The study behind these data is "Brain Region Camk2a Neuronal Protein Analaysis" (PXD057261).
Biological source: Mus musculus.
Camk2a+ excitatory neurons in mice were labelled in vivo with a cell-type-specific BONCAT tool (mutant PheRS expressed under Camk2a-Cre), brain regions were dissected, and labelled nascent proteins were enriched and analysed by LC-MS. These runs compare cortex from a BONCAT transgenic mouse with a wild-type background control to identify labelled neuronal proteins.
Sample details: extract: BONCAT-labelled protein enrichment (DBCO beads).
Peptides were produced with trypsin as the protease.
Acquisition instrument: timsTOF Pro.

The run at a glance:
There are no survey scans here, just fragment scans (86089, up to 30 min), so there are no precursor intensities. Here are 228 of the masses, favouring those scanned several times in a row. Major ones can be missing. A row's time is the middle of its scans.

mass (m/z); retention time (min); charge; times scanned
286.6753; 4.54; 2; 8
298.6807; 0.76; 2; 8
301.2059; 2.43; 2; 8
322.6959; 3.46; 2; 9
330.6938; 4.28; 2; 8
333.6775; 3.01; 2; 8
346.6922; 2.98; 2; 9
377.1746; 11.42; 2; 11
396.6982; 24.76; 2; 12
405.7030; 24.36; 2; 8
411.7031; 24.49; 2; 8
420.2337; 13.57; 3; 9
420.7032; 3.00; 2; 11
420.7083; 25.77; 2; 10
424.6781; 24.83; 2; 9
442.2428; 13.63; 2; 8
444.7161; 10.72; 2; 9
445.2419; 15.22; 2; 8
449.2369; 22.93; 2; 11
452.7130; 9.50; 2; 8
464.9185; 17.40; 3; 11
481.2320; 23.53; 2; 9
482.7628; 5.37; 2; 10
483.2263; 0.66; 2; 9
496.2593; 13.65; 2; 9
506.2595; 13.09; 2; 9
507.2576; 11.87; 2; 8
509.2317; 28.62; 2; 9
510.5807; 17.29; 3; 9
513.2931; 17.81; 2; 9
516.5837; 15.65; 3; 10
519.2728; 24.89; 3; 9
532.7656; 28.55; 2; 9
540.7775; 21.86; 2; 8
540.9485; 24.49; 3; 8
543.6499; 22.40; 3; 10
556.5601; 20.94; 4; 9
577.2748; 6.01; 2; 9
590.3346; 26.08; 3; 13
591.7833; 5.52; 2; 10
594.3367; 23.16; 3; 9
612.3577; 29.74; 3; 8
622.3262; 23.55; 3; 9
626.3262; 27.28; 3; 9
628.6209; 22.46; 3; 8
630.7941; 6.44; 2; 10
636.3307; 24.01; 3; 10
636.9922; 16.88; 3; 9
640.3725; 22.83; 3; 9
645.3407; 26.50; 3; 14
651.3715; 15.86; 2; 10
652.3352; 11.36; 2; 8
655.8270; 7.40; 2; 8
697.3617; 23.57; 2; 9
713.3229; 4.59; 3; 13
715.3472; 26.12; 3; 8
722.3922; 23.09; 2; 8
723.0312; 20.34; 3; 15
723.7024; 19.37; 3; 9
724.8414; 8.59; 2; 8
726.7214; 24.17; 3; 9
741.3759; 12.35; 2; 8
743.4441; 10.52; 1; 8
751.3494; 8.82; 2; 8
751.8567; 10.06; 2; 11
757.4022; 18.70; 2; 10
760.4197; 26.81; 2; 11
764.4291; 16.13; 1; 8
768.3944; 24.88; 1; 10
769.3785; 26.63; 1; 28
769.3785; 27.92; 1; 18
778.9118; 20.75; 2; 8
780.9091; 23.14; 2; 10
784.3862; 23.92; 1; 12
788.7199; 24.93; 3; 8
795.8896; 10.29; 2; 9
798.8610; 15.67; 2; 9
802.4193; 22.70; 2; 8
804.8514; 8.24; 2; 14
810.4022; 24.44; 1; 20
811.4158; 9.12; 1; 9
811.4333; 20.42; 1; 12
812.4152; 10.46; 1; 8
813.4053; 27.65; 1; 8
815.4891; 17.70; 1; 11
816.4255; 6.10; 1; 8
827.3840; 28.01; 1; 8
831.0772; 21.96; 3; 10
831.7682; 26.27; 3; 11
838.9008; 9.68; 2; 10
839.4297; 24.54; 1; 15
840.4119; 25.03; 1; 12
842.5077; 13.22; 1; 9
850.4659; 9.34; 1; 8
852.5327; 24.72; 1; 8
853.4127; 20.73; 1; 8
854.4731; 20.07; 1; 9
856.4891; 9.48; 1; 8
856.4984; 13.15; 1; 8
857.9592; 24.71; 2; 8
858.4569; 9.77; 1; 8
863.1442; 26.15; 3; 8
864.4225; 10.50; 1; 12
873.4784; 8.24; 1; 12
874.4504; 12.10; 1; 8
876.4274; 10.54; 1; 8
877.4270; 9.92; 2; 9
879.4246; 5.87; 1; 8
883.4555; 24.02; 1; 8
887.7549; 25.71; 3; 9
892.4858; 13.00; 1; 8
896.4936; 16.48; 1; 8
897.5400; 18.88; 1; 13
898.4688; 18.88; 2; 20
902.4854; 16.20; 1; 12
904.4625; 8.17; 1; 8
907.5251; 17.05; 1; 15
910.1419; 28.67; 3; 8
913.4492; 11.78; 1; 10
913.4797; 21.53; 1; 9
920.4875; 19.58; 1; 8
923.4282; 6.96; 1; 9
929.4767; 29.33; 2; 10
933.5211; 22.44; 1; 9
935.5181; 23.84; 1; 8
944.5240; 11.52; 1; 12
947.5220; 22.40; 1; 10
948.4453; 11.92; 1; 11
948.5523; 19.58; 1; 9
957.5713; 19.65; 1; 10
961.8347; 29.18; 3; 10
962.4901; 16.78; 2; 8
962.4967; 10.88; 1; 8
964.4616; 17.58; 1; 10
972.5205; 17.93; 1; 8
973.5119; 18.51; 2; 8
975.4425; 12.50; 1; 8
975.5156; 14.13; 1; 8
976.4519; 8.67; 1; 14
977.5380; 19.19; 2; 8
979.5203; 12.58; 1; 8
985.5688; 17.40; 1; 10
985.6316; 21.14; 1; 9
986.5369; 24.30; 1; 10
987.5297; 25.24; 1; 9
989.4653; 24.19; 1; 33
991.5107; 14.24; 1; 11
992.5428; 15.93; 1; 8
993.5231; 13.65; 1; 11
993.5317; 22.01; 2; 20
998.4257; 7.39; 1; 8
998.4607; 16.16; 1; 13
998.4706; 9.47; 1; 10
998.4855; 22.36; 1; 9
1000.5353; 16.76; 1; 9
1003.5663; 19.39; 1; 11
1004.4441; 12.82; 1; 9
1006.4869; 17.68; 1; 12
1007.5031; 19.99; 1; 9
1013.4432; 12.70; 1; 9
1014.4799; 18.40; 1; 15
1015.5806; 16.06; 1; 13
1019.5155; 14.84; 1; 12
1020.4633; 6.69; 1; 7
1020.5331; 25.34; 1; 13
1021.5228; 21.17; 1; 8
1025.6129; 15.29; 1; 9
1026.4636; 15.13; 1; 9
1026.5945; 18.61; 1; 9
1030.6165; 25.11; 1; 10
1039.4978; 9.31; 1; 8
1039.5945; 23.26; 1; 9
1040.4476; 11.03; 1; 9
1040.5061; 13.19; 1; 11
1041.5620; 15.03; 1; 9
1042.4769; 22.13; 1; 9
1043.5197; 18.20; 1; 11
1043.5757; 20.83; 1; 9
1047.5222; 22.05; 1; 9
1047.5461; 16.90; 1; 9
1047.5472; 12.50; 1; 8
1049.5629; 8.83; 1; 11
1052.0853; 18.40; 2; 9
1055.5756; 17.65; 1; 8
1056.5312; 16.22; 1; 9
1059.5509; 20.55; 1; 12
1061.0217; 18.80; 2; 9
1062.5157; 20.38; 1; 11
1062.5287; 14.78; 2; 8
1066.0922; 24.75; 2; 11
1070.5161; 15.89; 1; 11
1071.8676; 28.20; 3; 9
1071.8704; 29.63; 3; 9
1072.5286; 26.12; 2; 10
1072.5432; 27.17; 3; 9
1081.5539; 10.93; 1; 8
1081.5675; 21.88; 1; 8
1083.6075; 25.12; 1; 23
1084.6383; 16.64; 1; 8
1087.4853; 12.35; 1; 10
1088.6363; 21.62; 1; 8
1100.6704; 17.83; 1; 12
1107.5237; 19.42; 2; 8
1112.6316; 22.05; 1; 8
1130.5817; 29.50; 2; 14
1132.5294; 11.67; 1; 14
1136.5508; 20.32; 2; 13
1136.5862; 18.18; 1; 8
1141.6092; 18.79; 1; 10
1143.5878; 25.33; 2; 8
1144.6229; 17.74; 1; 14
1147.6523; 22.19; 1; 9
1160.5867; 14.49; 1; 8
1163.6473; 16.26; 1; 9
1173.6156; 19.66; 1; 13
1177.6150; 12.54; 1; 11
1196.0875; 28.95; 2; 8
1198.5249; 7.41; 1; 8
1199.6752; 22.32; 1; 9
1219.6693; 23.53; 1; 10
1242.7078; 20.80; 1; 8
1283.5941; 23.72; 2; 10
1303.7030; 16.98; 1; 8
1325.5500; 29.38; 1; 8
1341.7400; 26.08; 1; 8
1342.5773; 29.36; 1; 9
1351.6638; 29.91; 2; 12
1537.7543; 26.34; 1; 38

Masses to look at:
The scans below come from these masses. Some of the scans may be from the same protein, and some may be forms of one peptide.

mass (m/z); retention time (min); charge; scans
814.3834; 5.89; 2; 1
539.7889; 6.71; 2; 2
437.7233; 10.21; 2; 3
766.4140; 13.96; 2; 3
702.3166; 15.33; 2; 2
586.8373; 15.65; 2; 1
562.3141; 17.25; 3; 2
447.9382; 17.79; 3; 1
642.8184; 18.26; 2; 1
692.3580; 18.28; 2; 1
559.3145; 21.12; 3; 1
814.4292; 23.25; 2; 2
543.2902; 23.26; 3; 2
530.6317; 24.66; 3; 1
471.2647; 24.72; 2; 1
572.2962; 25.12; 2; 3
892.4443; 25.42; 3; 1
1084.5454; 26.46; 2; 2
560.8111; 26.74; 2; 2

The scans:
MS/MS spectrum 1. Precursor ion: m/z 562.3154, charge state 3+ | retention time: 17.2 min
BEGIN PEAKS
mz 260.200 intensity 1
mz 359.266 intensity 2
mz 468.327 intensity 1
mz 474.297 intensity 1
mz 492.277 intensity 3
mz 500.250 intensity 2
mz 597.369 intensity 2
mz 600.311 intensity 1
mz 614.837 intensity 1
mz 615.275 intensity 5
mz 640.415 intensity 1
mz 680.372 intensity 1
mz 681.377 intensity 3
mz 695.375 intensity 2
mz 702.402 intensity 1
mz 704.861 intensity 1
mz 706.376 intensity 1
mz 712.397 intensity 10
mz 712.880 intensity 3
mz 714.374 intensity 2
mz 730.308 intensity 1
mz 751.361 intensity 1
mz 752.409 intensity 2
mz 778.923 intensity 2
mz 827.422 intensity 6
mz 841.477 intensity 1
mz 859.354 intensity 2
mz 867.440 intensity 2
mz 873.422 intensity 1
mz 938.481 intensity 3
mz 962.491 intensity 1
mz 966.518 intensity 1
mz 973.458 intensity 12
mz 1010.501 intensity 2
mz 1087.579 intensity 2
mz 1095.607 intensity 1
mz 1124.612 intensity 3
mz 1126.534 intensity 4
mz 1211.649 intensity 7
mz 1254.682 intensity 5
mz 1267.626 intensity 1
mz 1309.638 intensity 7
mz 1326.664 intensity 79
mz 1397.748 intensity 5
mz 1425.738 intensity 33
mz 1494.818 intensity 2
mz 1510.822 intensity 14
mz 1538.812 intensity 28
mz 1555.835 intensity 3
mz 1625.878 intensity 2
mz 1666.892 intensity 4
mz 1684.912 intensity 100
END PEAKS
Peaks accounted for: 260.200 = y2 +LK, 359.266 = y3 +V, 474.297 = y4 +D, 702.402 = y6 +ID, 468.327 = b4, 597.369 = b5 +E, 712.397 = b6 +D, 827.422 = b7 +D, 1211.649 = b10 +RID, 1326.664 = b11 +D, 1425.738 = b12 +V, 1538.812 = b13 +L, 841.477 = y7-NH3, 706.376 = y12-H2O²⁺, 1510.822 = y13-H2O, 695.375 = b6-NH3, 966.518 = b8-NH3, 1309.638 = b11-NH3, 704.861 = b12-NH3²⁺, 1684.912 = p
Proposed peptide: RVVIEDDRIDDVLK
Probability correct: 0.99
Source protein: Calcium/calmodulin-dependent protein kinase II inhibitor 1 (Camk2n1, Q6QWF9) (or a close relative)

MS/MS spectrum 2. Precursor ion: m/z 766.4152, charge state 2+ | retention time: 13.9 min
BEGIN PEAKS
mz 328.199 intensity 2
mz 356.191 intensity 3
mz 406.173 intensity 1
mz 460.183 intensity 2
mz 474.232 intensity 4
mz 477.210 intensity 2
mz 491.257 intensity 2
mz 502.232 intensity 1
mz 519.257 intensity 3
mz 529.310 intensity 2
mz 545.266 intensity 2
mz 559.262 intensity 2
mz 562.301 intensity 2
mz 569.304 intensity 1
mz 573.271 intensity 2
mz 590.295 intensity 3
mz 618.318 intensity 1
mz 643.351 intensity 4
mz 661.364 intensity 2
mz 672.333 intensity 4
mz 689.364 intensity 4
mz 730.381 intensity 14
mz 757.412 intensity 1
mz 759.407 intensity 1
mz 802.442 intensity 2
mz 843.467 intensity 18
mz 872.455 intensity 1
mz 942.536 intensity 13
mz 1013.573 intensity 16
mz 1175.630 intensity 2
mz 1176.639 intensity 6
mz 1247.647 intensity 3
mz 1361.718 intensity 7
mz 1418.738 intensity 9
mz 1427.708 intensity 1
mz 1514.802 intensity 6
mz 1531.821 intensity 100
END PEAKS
Peaks accounted for: 529.310 = y4, 643.351 = y5 +N, 730.381 = y6 +S, 843.467 = y7 +L, 942.536 = y8 +V, 1013.573 = y9 +A, 1176.639 = y10 +Y, 1361.718 = y12 +NA, 1418.738 = y13 +G, 356.191 = b4, 519.257 = b5 +Y, 590.295 = b6 +A, 689.364 = b7 +V, 802.442 = b8 +L, 502.232 = b5-NH3, 573.271 = b6-NH3, 672.333 = b7-NH3, 872.455 = b9-NH3, 328.199 = a4, 562.301 = a6, 661.364 = a7, 757.412 = p-H2O²⁺, 1531.821 = p, 406.173 = int(GNAY)
Proposed peptide: IGNAYAVLSNPEKR
Probability correct: 0.99
Source protein: DnaJ homolog subfamily B member 14 (Dnajb14, Q149L6)

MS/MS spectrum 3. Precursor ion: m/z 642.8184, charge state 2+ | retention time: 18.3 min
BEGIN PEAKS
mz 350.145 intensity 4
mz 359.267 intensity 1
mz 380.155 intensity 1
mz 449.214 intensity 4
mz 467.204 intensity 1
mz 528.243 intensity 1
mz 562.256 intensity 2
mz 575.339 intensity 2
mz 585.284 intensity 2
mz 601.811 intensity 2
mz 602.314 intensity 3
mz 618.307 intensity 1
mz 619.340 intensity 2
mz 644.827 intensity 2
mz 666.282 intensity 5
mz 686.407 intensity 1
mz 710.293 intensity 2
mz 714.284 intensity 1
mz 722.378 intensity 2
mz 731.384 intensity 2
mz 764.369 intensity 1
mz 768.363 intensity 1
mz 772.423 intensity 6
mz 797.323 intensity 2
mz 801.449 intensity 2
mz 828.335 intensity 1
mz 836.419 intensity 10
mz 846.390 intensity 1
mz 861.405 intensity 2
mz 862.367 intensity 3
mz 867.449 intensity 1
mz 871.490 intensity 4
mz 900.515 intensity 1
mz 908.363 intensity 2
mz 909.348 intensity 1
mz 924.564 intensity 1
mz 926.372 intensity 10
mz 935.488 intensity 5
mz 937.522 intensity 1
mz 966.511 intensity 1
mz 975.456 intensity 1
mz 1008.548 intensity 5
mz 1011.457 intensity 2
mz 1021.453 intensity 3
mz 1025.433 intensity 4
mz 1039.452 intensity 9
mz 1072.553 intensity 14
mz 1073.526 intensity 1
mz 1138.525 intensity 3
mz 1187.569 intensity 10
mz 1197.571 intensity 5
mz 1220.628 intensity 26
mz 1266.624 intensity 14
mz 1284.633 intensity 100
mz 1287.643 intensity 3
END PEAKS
Peaks accounted for: 359.267 = y3 +LVK, 575.339 = y5 +SE, 722.378 = y6 +M(+15.99), 836.419 = y7 +N, 935.488 = y8 +V, 1072.553 = y9 +H, 1187.569 = y10 +D, 350.145 = b3 +PDH, 449.214 = b4 +V, 710.293 = b6 +NM(+15.99), 797.323 = b7 +S, 926.372 = b8 +E, 1039.452 = b9 +L, 1138.525 = b10 +V, 772.423 = y7-CH4SO, 871.490 = y8-CH4SO, 1008.548 = y9-CH4SO, 585.284 = y10-H2O²⁺, 862.367 = b8-CH4SO, 908.363 = b8-H2O, 909.348 = b8-NH3, 975.456 = b9-CH4SO, 1021.453 = b9-H2O, 1011.457 = a9, 1284.633 = p
Proposed peptide: PDHVNM(+15.99)SELVK
Probability correct: 0.99
Source protein: Microtubule-associated protein 1 light chain 3 alpha (Map1lc3a, Q91VR7)

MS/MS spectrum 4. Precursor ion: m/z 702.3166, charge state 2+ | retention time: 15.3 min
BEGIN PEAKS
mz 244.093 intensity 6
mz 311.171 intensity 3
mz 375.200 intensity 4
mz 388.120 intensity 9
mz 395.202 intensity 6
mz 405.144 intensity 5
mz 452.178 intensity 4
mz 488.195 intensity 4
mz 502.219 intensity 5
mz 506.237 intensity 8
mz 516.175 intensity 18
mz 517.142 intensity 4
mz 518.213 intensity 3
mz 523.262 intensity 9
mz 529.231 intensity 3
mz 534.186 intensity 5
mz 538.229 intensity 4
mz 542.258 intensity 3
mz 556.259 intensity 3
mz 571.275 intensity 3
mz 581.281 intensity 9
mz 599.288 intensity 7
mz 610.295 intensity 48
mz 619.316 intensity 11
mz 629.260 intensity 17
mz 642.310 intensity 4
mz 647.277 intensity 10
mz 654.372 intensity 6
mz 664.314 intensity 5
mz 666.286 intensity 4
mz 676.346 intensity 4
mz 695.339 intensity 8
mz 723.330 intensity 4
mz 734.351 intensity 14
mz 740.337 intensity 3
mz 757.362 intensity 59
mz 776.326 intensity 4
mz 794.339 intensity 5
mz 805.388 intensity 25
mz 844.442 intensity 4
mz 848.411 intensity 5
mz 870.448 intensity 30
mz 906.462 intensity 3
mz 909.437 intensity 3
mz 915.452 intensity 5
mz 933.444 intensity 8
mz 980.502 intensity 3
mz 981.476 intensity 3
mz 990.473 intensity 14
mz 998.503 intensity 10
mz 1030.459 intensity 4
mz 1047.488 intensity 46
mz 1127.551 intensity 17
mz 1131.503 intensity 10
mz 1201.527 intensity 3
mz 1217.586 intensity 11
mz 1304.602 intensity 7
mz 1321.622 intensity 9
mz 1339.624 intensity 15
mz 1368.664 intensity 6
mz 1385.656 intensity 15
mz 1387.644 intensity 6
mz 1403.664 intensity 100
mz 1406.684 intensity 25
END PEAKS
Peaks accounted for: 395.202 = y3 +YGR, 523.262 = y4 +Q, 610.295 = y5 +S, 757.362 = y6 +F, 870.448 = y7 +L, 998.503 = y8 +Q, 1127.551 = y9 +E, 534.186 = b4, 647.277 = b5 +L, 794.339 = b6 +F, 506.237 = y4-NH3, 740.337 = y6-NH3, 980.502 = y8-H2O, 981.476 = y8-NH3, 388.120 = b3-H2O, 516.175 = b4-H2O, 629.260 = b5-H2O, 776.326 = b6-H2O, 405.144 = int(M(+15.99)EQ)
Proposed peptide: EM(+15.99)EQLFSQYGR
Probability correct: 0.99
Source protein: ELAV-like protein 3 (Elavl3, Q60900)
Probably co-isolated: ADGLGGQADLMAER [z=2] - 244.093 = b3, 375.200 = y3, 734.351 = y6, 805.388 = y7, 933.444 = y8, 990.473 = y9, 1047.488 = y10, 1217.586 = y12

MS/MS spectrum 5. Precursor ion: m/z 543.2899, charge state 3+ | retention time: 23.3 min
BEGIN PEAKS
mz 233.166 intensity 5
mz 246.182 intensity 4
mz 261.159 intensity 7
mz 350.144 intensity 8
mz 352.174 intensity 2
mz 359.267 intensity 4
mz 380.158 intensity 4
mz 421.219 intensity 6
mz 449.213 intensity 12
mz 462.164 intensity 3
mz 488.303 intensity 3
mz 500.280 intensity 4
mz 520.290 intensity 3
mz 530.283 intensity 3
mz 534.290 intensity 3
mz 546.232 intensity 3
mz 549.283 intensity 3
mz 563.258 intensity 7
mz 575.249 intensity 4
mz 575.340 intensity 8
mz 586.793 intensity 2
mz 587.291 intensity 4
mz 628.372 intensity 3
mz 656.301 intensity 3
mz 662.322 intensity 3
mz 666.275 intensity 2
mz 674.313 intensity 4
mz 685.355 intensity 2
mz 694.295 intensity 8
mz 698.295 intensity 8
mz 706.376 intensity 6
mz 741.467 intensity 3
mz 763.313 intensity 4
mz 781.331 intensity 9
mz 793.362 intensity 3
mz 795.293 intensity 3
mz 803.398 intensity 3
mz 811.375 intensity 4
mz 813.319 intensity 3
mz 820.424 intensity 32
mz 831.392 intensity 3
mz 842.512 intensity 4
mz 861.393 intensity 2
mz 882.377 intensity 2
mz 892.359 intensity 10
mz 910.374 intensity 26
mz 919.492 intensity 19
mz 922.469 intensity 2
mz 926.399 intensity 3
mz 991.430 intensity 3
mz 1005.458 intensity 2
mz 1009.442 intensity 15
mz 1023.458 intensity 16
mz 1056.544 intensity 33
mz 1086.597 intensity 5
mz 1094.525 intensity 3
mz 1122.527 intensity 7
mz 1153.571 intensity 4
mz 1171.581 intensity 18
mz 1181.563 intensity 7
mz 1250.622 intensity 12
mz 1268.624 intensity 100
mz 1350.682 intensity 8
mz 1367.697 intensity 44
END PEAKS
Peaks accounted for: 246.182 = y2 +VK, 359.267 = y3 +L, 488.303 = y4 +E, 575.340 = y5 +S, 706.376 = y6 +M, 820.424 = y7 +N, 919.492 = y8 +V, 1056.544 = y9 +H, 1171.581 = y10 +D, 1268.624 = y11 +P, 1367.697 = y12 +V, 261.159 = b2 +FL, 922.469 = b8, 803.398 = y7-NH3, 1153.571 = y10-H2O, 1250.622 = y11-H2O, 1350.682 = y12-NH3, 1122.527 = b10-H2O, 233.166 = a2, 350.144 = int(PDH), 449.213 = int(VPDH), 462.164 = int(NMSE), 563.258 = int(PDHVN), 694.295 = int(PDHVNM)
Proposed peptide: FLVPDHVNMSELVK
Probability correct: 0.99
Source protein: Microtubule-associated protein 1 light chain 3 alpha (Map1lc3a, Q91VR7)

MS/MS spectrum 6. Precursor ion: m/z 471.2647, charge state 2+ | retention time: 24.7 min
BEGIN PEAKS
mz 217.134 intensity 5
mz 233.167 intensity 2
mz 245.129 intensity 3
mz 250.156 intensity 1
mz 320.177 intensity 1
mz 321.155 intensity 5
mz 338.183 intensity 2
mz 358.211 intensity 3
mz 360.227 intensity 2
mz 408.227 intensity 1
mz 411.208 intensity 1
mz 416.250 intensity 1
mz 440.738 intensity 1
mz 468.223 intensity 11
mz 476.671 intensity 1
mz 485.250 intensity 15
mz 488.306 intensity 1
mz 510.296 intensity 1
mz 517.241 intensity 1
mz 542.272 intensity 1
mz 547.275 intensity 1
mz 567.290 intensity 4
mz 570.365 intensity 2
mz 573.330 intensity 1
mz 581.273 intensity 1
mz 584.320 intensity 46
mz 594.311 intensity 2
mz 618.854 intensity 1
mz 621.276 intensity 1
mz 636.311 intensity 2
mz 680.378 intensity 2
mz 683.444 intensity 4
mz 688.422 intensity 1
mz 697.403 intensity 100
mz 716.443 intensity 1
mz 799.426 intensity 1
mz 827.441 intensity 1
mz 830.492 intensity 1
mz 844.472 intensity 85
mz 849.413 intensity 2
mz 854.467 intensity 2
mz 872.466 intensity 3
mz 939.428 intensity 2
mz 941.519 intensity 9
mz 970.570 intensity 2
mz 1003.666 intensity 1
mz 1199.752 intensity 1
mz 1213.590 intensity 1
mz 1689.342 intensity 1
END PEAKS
Peaks accounted for: 338.183 = y2 +YR, 485.250 = y3 +F, 584.320 = y4 +V, 697.403 = y5 +L, 844.472 = y6 +F, 245.129 = b2 +PF, 358.211 = b3 +L, 321.155 = y2-NH3, 468.223 = y3-NH3, 567.290 = y4-NH3, 680.378 = y5-NH3, 827.441 = y6-NH3, 217.134 = a2, 941.519 = p, 360.227 = int(FLV)
Proposed peptide: PFLVFYR
Probability correct: 0.99
Source protein: Copine-5 (Cpne5, Q8JZW4) (or a close relative)

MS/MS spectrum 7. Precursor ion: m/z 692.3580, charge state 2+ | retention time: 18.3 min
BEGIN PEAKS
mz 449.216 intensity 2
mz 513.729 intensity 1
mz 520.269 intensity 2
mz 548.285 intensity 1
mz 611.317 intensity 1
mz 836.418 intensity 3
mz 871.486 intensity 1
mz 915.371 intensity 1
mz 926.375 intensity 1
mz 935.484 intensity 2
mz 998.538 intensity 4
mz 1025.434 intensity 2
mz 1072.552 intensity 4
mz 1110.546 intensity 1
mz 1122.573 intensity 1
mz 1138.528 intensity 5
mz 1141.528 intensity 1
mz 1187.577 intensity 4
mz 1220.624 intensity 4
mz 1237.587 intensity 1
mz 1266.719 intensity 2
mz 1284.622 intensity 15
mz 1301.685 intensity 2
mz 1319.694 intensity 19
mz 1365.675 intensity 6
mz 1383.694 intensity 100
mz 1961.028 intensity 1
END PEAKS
Against scan 3, the neutral mass is about 99.08 Da heavier. The peaks in common include scan 3's y7, y8, y9 and y10. Shifted by that mass: that scan's b3 to 449.216 (b4 here), b4 to 548.285 (b5 here), b8 to 1025.434 (b9 here), b9 to 1138.528 (b10 here), b10 to 1237.587 (b11 here).
Peaks accounted for: 836.418 = y7, 935.484 = y8 +V, 1072.552 = y9 +H, 1187.577 = y10 +D, 1284.622 = y11 +P, 449.216 = b4, 548.285 = b5 +V, 1025.434 = b9, 1138.528 = b10 +L, 1237.587 = b11 +V, 871.486 = y8-CH4SO, 1220.624 = y11-CH4SO, 1383.694 = p
Proposed peptide: VPDHVNM(+15.99)SELVK
Probability correct: 0.90
Source protein: Microtubule-associated protein 1 light chain 3 alpha (Map1lc3a, Q91VR7)

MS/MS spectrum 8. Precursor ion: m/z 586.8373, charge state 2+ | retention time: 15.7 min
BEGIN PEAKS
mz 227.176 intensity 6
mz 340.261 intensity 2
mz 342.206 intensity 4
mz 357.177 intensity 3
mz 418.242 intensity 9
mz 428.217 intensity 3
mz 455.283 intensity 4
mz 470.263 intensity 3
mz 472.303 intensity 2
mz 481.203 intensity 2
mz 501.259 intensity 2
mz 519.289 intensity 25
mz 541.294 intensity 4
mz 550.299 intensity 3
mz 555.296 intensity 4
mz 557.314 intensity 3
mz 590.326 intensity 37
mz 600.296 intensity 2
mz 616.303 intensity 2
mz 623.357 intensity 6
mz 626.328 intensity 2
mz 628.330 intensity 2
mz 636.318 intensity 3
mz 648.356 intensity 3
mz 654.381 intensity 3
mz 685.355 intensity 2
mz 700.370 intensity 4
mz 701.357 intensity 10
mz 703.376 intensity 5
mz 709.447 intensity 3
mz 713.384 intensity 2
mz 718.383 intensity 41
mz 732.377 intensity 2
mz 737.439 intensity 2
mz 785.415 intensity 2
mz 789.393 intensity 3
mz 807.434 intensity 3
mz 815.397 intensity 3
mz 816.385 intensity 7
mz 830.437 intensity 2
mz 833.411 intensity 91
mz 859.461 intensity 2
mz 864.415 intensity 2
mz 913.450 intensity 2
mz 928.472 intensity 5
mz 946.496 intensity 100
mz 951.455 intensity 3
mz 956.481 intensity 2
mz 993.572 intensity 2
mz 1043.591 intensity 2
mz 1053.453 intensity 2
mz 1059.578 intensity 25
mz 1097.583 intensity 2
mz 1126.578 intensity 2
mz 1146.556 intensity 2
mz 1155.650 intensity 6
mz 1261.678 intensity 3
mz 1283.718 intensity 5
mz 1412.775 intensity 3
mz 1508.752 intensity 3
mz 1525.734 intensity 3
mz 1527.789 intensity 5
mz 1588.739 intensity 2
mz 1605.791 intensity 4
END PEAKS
Peaks accounted for: 418.242 = y4, 519.289 = y5 +T, 590.326 = y6 +A, 718.383 = y7 +Q, 833.411 = y8 +D, 946.496 = y9 +L, 1059.578 = y10 +L, 227.176 = b2 +IL, 340.261 = b3 +L, 455.283 = b4 +D, 654.381 = b6 +QA, 700.370 = y7-H2O, 701.357 = y7-NH3, 815.397 = y8-H2O, 816.385 = y8-NH3, 357.177 = int(LDQ), 428.217 = int(LDQA), 470.263 = int(LLDQ)
Proposed peptide: ILLDQATGVSR
Probability correct: 0.99
Source protein: ELAV-like protein 3 (Elavl3, Q60900)

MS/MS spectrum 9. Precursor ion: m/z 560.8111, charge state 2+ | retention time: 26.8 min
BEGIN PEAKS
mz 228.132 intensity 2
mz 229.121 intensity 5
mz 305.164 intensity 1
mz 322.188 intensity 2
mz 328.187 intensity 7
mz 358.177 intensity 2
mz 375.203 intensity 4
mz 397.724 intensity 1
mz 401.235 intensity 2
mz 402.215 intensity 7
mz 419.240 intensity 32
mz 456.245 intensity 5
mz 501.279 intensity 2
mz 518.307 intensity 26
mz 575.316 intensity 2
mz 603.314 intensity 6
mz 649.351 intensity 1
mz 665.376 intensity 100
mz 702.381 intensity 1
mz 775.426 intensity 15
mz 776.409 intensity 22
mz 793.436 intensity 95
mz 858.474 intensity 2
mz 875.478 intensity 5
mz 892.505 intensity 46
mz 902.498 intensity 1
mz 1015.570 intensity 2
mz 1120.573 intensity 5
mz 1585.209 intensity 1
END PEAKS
Peaks accounted for: 322.188 = y2 +FR, 419.240 = y3 +P, 518.307 = y4 +V, 665.376 = y5 +F, 793.436 = y6 +Q, 892.505 = y7 +V, 229.121 = b2 +DI, 328.187 = b3 +V, 456.245 = b4 +Q, 603.314 = b5 +F, 702.381 = b6 +V, 305.164 = y2-NH3, 402.215 = y3-NH3, 501.279 = y4-NH3, 776.409 = y6-NH3, 875.478 = y7-NH3, 575.316 = a5, 375.203 = int(VQF)
Proposed peptide: DIVQFVPFR
Probability correct: 0.99
Source protein: Copine-5 (Cpne5, Q8JZW4) (or a close relative)

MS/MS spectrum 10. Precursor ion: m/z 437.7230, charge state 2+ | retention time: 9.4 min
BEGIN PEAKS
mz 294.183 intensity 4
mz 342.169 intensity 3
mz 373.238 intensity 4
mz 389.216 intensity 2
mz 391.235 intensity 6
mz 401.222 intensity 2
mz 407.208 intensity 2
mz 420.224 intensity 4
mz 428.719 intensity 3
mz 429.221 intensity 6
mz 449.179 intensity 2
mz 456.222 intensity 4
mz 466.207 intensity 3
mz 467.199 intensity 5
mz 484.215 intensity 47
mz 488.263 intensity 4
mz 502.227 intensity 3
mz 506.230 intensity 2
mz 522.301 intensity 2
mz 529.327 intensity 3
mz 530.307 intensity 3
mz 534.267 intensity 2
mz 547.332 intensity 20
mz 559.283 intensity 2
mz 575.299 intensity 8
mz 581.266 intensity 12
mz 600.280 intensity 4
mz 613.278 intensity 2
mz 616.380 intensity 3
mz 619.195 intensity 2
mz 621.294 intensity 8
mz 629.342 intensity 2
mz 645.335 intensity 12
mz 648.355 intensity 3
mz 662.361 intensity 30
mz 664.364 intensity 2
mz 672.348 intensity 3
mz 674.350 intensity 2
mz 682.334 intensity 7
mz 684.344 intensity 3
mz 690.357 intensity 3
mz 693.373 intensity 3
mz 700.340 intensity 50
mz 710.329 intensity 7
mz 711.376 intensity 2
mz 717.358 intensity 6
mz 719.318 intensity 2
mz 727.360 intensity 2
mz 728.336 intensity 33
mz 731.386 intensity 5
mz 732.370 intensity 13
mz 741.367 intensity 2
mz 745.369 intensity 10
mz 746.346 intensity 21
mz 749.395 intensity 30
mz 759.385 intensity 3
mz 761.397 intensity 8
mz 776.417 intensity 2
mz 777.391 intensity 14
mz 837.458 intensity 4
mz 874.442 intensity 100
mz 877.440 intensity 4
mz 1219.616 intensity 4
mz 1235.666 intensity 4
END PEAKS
Peaks accounted for: 294.183 = y2 +FK, 391.235 = y3 +P, 547.332 = y4 +R, 662.361 = y5 +D, 749.395 = y6 +S, 484.215 = b4, 581.266 = b5 +P, 728.336 = b6 +F, 529.327 = y4-H2O, 530.307 = y4-NH3, 645.335 = y5-NH3, 731.386 = y6-H2O, 732.370 = y6-NH3, 466.207 = b4-H2O, 710.329 = b6-H2O, 456.222 = a4, 700.340 = a6, 428.719 = p-H2O²⁺, 874.442 = p
Proposed peptide: (+27.99)-PSDRPFK
Probability correct: 0.85
Could also be: something unlisted (confidence 0.15)
Source protein: Microtubule-associated protein 1 light chain 3 alpha (Map1lc3a, Q91VR7)

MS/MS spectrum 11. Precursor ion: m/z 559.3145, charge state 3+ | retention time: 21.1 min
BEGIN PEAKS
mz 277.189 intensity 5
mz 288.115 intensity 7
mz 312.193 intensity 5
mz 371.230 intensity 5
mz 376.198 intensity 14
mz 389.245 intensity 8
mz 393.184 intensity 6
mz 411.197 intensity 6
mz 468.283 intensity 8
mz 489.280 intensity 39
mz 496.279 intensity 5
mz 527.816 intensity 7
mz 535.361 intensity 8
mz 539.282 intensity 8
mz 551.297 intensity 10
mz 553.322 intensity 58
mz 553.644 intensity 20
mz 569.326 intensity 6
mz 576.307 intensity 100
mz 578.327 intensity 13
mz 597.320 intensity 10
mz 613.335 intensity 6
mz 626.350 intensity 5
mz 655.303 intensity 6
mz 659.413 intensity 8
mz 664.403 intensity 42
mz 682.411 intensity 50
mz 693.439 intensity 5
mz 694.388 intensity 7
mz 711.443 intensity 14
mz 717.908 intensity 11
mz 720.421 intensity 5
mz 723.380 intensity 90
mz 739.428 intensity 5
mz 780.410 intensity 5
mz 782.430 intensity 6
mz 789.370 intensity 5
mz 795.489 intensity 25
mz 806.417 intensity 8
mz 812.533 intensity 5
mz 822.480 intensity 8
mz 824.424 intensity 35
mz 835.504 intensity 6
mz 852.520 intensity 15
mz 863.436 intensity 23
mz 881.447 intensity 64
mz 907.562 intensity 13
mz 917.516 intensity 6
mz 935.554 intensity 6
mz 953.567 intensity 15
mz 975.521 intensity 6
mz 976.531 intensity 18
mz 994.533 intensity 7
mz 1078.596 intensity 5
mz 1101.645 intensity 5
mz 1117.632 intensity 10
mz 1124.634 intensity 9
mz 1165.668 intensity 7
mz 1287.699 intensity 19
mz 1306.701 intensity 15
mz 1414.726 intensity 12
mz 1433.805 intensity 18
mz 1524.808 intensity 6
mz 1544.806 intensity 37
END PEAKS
Peaks accounted for: 376.198 = y3 +NSR, 489.280 = y4 +L, 576.307 = y5 +S, 723.380 = y6 +F, 824.424 = y7 +T, 881.447 = y8 +G, 994.533 = y9 +I, 1433.805 = y13, 371.230 = b3 +LEK, 468.283 = b4 +P, 682.411 = b6 +LT, 795.489 = b7 +I, 852.520 = b8 +G, 953.567 = b9 +T, 806.417 = y7-H2O, 863.436 = y8-H2O, 976.531 = y9-H2O, 539.282 = y10-H2O²⁺, 1287.699 = y12-H2O, 664.403 = b6-H2O, 389.245 = b7-H2O²⁺, 835.504 = b8-NH3, 935.554 = b9-H2O, 553.322 = p-H2O³⁺, 553.644 = p-NH3³⁺, 312.193 = int(PLT)
Proposed peptide: LEKPLTIGTFSLNSR
Probability correct: 0.99
Source protein: Copine-5 (Cpne5, Q8JZW4)

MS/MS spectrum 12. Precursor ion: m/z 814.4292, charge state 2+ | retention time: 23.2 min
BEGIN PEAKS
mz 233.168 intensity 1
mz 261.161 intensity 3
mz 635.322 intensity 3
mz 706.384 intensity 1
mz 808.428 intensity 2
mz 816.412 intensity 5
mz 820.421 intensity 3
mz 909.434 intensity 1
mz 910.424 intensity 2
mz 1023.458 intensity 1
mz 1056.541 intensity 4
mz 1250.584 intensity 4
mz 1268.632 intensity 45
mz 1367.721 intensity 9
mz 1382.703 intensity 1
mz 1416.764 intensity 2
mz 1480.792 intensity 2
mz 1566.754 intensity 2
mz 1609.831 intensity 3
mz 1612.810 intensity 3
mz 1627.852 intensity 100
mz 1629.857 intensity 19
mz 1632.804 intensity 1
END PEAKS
The same neutral mass as scan 5, at another charge and at about the same time. Shared peaks include that scan's b2, y6, y7, y9, y11 and y12.
Peaks accounted for: 706.384 = y6, 820.421 = y7 +N, 1056.541 = y9 +HV, 1268.632 = y11 +PD, 1367.721 = y12 +V, 1480.792 = y13 +L, 261.161 = b2 +FL, 808.428 = b7, 1382.703 = b12, 233.168 = a2, 1627.852 = p
Proposed peptide: FLVPDHVNMSELVK
Probability correct: 0.99
Source protein: Microtubule-associated protein 1 light chain 3 alpha (Map1lc3a, Q91VR7)

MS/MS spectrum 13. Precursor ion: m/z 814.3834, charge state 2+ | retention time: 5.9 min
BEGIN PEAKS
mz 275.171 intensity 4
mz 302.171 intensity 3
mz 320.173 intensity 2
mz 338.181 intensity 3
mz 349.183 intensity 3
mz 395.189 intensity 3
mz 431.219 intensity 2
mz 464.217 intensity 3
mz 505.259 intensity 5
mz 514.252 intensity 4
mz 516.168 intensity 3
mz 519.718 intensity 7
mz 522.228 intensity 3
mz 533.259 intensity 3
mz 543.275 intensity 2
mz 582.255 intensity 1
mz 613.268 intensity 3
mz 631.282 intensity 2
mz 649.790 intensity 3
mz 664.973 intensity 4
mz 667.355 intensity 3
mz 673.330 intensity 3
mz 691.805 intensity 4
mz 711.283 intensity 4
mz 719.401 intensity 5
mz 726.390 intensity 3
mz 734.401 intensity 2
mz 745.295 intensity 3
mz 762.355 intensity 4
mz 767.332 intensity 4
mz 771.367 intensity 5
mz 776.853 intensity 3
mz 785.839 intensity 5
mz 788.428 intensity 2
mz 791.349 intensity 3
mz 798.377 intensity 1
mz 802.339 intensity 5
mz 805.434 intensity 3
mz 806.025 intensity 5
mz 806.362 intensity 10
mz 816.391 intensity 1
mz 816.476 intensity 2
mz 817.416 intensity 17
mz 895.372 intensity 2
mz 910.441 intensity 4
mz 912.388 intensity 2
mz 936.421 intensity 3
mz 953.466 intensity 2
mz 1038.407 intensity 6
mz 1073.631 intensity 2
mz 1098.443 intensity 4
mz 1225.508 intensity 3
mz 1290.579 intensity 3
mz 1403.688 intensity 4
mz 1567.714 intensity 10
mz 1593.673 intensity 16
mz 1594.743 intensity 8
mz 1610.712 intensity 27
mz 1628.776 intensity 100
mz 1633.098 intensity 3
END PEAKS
Peaks accounted for: 275.171 = y2 +QK, 788.428 = y6, 1290.579 = y10, 1403.688 = y11 +L, 338.181 = b3 +SHL, 582.255 = b5 +DE, 711.283 = b6 +E, 1225.508 = b10, 762.355 = y12-NH3²⁺, 320.173 = b3-H2O
Proposed peptide: SHLDEEEEQQKQK
Probability correct: 0.90
Source protein: Phosducin-like protein (Pdcl, Q9DBX2)

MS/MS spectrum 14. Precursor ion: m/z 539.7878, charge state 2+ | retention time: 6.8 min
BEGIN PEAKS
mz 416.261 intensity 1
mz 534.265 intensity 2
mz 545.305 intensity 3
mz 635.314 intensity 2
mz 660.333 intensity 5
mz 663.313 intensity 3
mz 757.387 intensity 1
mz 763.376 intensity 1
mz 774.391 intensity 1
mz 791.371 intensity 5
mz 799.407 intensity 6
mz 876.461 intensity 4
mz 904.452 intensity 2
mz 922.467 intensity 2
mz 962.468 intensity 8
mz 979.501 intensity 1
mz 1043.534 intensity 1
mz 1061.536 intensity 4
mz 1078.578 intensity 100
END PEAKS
Peaks accounted for: 416.261 = y3 +QLR, 545.305 = y4 +E, 660.333 = y5 +D, 979.501 = y7 +YR, 534.265 = b4, 663.313 = b5 +E, 791.371 = b6 +Q, 904.452 = b7 +L, 799.407 = y6-NH3, 962.468 = y7-NH3, 635.314 = a5, 763.376 = a6, 876.461 = a7
Proposed peptide: VYRDEQLR
Probability correct: 0.99
Source protein: DnaJ homolog subfamily B member 14 (Dnajb14, Q149L6)

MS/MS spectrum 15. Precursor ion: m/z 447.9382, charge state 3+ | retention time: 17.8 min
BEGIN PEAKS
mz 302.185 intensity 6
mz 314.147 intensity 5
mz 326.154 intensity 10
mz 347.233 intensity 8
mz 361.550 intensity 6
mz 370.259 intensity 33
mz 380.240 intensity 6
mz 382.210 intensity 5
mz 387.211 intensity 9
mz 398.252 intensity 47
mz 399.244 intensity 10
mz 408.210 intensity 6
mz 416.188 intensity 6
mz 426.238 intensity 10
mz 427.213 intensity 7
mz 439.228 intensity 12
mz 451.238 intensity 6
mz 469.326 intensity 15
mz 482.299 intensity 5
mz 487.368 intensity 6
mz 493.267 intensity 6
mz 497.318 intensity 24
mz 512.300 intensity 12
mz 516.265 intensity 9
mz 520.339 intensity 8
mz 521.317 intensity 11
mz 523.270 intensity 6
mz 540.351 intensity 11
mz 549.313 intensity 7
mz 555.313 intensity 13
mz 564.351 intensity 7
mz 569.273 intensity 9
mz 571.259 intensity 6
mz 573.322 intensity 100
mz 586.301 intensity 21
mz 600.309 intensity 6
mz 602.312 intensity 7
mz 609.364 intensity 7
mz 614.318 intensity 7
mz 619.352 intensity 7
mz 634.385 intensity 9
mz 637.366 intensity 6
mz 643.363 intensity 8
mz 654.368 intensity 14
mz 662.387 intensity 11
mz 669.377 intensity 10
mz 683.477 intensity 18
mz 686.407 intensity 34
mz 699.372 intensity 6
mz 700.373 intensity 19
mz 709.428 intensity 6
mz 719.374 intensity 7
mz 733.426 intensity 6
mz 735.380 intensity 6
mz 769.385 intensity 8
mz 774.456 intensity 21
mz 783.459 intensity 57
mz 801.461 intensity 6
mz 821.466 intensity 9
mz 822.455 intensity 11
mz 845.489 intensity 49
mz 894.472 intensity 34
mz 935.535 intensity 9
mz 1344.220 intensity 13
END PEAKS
Peaks accounted for: 520.339 = y4, 634.385 = y5 +N, 774.456 = y7 +GT(-18.01), 845.489 = y8 +A, 398.252 = b3 +RQI, 497.318 = b4 +V, 822.455 = b8, 935.535 = b9 +L, 380.240 = b3-H2O, 370.259 = a3, 469.326 = a4
Proposed peptide: RQIVAGT(-18.01)NLFIK
Probability correct: 0.85
Could also be: something unlisted (confidence 0.15)
Source protein: Cystatin-B (Cstb, Q62426)

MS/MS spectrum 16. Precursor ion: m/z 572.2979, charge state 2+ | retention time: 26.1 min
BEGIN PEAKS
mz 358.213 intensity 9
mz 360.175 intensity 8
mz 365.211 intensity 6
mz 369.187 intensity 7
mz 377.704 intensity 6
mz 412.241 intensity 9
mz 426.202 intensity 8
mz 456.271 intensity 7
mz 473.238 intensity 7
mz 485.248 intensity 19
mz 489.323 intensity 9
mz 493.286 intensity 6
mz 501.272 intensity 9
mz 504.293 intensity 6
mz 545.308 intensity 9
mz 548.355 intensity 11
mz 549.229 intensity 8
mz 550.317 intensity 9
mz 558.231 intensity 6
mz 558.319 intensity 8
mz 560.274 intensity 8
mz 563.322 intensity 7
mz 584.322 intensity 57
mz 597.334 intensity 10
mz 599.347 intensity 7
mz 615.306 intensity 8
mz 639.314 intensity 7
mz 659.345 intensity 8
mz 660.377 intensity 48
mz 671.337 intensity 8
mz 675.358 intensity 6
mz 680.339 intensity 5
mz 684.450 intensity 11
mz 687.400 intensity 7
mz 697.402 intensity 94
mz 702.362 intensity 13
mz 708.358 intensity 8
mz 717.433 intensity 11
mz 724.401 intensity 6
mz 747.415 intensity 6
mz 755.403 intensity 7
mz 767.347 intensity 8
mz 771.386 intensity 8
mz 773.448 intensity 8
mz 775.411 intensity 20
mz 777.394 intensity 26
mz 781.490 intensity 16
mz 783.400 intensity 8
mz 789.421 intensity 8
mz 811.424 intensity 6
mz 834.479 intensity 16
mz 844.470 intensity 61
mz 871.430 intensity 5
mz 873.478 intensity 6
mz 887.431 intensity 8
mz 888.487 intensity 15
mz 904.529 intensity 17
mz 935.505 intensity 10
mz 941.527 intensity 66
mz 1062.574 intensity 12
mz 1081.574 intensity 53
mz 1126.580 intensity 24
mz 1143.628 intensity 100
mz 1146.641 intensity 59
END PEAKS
Against scan 6, this peptide measures about 202.07 Da heavier. Shared peaks include that scan's y3, y4, y5 and y6. Moved by the same mass: that scan's b3 to 560.274 (b5 here).
Peaks accounted for: 485.248 = y3 +FYR, 584.322 = y4 +V, 697.402 = y5 +L, 844.470 = y6 +F, 941.527 = y7 +P, 560.274 = b5, 659.345 = b6 +V, 358.213 = int(PFL), 473.238 = int(DPFL)
Proposed peptide: SDPFLVFYR
Probability correct: 0.99
Source protein: Copine-5 (Cpne5, Q8JZW4) (or a close relative)

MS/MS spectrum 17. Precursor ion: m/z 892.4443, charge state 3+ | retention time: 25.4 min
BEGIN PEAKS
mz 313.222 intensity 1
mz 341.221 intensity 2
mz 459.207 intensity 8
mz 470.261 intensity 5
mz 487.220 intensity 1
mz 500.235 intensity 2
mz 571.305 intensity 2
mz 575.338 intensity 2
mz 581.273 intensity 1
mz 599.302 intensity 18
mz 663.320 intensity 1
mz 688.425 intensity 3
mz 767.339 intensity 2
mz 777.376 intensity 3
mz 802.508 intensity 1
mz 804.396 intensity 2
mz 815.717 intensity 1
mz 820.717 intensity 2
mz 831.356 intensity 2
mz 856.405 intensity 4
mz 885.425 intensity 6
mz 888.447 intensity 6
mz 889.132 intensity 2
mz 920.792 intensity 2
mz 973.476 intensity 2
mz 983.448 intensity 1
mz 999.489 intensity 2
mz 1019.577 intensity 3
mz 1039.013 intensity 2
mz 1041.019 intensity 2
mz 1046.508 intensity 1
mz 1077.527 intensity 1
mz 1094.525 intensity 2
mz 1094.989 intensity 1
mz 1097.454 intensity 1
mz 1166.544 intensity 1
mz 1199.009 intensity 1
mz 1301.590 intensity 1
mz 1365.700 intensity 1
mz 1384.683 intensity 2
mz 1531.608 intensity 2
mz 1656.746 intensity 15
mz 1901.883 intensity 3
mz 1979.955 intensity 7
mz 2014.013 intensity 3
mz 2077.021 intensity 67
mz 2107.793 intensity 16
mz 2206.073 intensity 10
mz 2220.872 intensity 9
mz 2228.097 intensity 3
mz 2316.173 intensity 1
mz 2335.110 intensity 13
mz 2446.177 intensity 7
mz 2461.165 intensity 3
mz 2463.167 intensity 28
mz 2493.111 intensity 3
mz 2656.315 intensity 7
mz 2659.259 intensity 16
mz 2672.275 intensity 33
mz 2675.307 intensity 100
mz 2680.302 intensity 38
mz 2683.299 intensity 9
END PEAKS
Peaks accounted for: 1656.746 = y15, 885.425 = y16²⁺ +L, 1979.955 = y18 +PL, 2077.021 = y19 +P, 1039.013 = y19²⁺, 2206.073 = y20 +E, 2335.110 = y21 +E, 2463.167 = y22 +Q, 341.221 = b3 +VLQ, 470.261 = b4 +E, 599.302 = b5 +E, 1019.577 = b9, 1094.525 = y20-H2O²⁺, 313.222 = a3, 571.305 = a5, 2675.307 = p, 500.235 = int(LQEE)
Proposed peptide: VLQEEPPLLPGHM(+15.99)GFSGDFQSFVK
Probability correct: 0.90
Source protein: Dual specificity mitogen-activated protein kinase kinase 7 (Map2k7, Q8CE90)

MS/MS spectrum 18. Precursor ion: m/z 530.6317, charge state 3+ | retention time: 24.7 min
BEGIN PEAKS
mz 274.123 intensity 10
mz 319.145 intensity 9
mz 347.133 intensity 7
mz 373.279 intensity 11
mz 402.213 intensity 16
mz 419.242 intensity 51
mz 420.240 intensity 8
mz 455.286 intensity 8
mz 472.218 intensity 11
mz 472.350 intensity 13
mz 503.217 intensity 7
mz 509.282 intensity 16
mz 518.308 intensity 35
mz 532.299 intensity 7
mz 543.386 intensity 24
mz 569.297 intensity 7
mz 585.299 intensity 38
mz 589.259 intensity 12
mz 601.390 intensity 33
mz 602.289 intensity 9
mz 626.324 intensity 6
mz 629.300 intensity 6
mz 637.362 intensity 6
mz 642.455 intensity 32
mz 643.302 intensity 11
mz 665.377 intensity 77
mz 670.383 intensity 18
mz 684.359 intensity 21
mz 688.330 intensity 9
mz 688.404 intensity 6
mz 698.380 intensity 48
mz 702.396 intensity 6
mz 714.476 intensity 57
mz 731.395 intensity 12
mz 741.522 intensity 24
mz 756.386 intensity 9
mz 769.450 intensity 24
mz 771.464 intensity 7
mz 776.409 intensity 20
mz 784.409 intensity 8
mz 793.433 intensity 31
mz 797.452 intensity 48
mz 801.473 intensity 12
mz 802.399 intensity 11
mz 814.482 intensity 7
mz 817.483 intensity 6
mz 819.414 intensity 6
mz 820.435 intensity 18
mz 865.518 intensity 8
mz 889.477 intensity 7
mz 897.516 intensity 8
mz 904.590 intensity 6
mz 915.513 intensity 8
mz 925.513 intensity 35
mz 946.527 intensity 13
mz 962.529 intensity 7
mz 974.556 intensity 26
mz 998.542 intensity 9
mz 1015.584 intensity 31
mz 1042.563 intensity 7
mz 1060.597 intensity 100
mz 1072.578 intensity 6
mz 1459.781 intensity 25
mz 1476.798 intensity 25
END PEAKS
Relative to scan 9, the neutral mass is about 469.27 Da heavier. The peaks in common include that scan's y3, y4, y5 and y6. Shifted by that mass: scan 9's b2 to 698.380 (b6 here), b3 to 797.452 (b7 here), b4 to 925.513 (b8 here), b5 to 1072.578 (b9 here).
Peaks accounted for: 419.242 = y3 +PFR, 518.308 = y4 +V, 665.377 = y5 +F, 793.433 = y6 +Q, 1476.798 = y12, 585.299 = b5, 698.380 = b6 +I, 797.452 = b7 +V, 925.513 = b8 +Q, 1072.578 = b9 +F, 402.213 = y3-NH3, 776.409 = y6-NH3, 1459.781 = y12-NH3, 897.516 = a8, 472.218 = int(AERD)
Proposed peptide: LAERDIVQFVPFR
Probability correct: 0.99
Source protein: Copine-5 (Cpne5, Q8JZW4)

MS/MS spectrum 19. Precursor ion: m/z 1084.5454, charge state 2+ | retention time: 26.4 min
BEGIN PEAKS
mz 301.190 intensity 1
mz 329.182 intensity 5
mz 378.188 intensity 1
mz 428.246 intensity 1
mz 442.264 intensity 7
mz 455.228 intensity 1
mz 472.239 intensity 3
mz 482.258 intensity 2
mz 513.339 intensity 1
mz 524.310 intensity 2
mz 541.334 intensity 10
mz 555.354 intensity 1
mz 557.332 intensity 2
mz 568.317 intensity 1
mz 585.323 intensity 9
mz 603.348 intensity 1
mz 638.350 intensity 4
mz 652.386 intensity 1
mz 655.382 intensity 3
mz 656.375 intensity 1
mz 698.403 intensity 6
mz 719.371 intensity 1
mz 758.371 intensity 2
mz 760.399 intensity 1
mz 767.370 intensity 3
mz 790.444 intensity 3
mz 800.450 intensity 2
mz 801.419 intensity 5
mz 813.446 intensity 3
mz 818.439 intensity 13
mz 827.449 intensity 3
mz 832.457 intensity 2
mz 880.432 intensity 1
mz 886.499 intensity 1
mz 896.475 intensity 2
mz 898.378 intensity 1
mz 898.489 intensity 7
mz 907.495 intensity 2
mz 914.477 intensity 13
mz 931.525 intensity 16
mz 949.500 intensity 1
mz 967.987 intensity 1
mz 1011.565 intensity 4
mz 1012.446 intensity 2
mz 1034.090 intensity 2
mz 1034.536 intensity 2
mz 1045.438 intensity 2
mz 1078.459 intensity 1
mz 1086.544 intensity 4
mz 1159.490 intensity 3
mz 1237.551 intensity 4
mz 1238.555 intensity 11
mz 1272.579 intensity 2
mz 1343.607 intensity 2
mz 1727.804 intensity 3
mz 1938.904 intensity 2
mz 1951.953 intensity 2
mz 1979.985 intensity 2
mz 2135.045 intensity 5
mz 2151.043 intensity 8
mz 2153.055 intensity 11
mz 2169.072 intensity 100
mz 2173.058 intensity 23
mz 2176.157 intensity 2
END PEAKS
Peaks accounted for: 1012.446 = y8, 1237.551 = y10 +PQ, 329.182 = b3 +TNL, 442.264 = b4 +I, 541.334 = b5 +V, 655.382 = b6 +N, 818.439 = b7 +Y, 931.525 = b8 +L, 967.987 = y16-H2O²⁺, 524.310 = b5-NH3, 638.350 = b6-NH3, 801.419 = b7-NH3, 1011.565 = b9-NH3, 301.190 = a3, 513.339 = a5, 790.444 = a7
Proposed peptide: TNLIVNYLPQNMTQDEFK
Probability correct: 0.90
Source protein: ELAV-like protein 3 (Elavl3, Q60900)
Probably co-isolated: ITEQLIEAINNGDFEAYTK [z=2] - 472.239 = b4, 482.258 = y4, 585.323 = b5, 758.371 = y6, 827.449 = b7, 898.489 = b8

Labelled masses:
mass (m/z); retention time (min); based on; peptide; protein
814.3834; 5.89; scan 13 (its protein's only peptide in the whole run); SHLDEEEEQQKQK; Pdcl (rests on one peptide)
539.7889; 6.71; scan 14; VYRDEQLR; Dnajb14
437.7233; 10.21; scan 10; (+27.99)-PSDRPFK; Map1lc3a
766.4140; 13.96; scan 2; IGNAYAVLSNPEKR; Dnajb14
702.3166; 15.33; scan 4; EM(+15.99)EQLFSQYGR; Elavl3
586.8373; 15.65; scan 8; ILLDQATGVSR; Elavl3
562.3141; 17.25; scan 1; RVVIEDDRIDDVLK; Camk2n1 (or a close relative)
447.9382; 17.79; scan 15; RQIVAGT(-18.01)NLFIK; Cstb
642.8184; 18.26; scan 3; PDHVNM(+15.99)SELVK; Map1lc3a
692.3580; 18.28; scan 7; VPDHVNM(+15.99)SELVK; Map1lc3a
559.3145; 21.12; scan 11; LEKPLTIGTFSLNSR; Cpne5
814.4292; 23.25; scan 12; FLVPDHVNMSELVK; Map1lc3a
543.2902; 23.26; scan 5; FLVPDHVNMSELVK; Map1lc3a
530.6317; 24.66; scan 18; LAERDIVQFVPFR; Cpne5
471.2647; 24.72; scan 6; PFLVFYR; Cpne5 (or a close relative)
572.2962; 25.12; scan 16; SDPFLVFYR; Cpne5 (or a close relative)
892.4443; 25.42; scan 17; VLQEEPPLLPGHM(+15.99)GFSGDFQSFVK; Map2k7
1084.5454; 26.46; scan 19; TNLIVNYLPQNMTQDEFK; Elavl3
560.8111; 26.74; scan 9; DIVQFVPFR; Cpne5 (or a close relative)

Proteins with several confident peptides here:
- Scans 2 and 14: 2 peptides of DnaJ homolog subfamily B member 14 (Dnajb14, Q149L6). These scans cover residues 152-165 and 348-355 of its 379 residues.
- Scans 3, 5, 7, 10 and 12: 4 peptides of Microtubule-associated protein 1 light chain 3 alpha (Map1lc3a, Q91VR7). These scans cover residues 2-8 and 52-65 of its 121 residues.
- Scans 4, 8 and 19: 3 peptides of ELAV-like protein 3 (Elavl3, Q60900). These scans cover residues 39-56, 140-150 and 156-166 of its 367 residues.
- Scans 6, 9, 11, 16 and 18: 5 peptides of Copine-5 (Cpne5, Q8JZW4). These scans cover residues 130-144, 197-205 and 514-526 of its 593 residues. 3 of the peptides could also come from a close relative.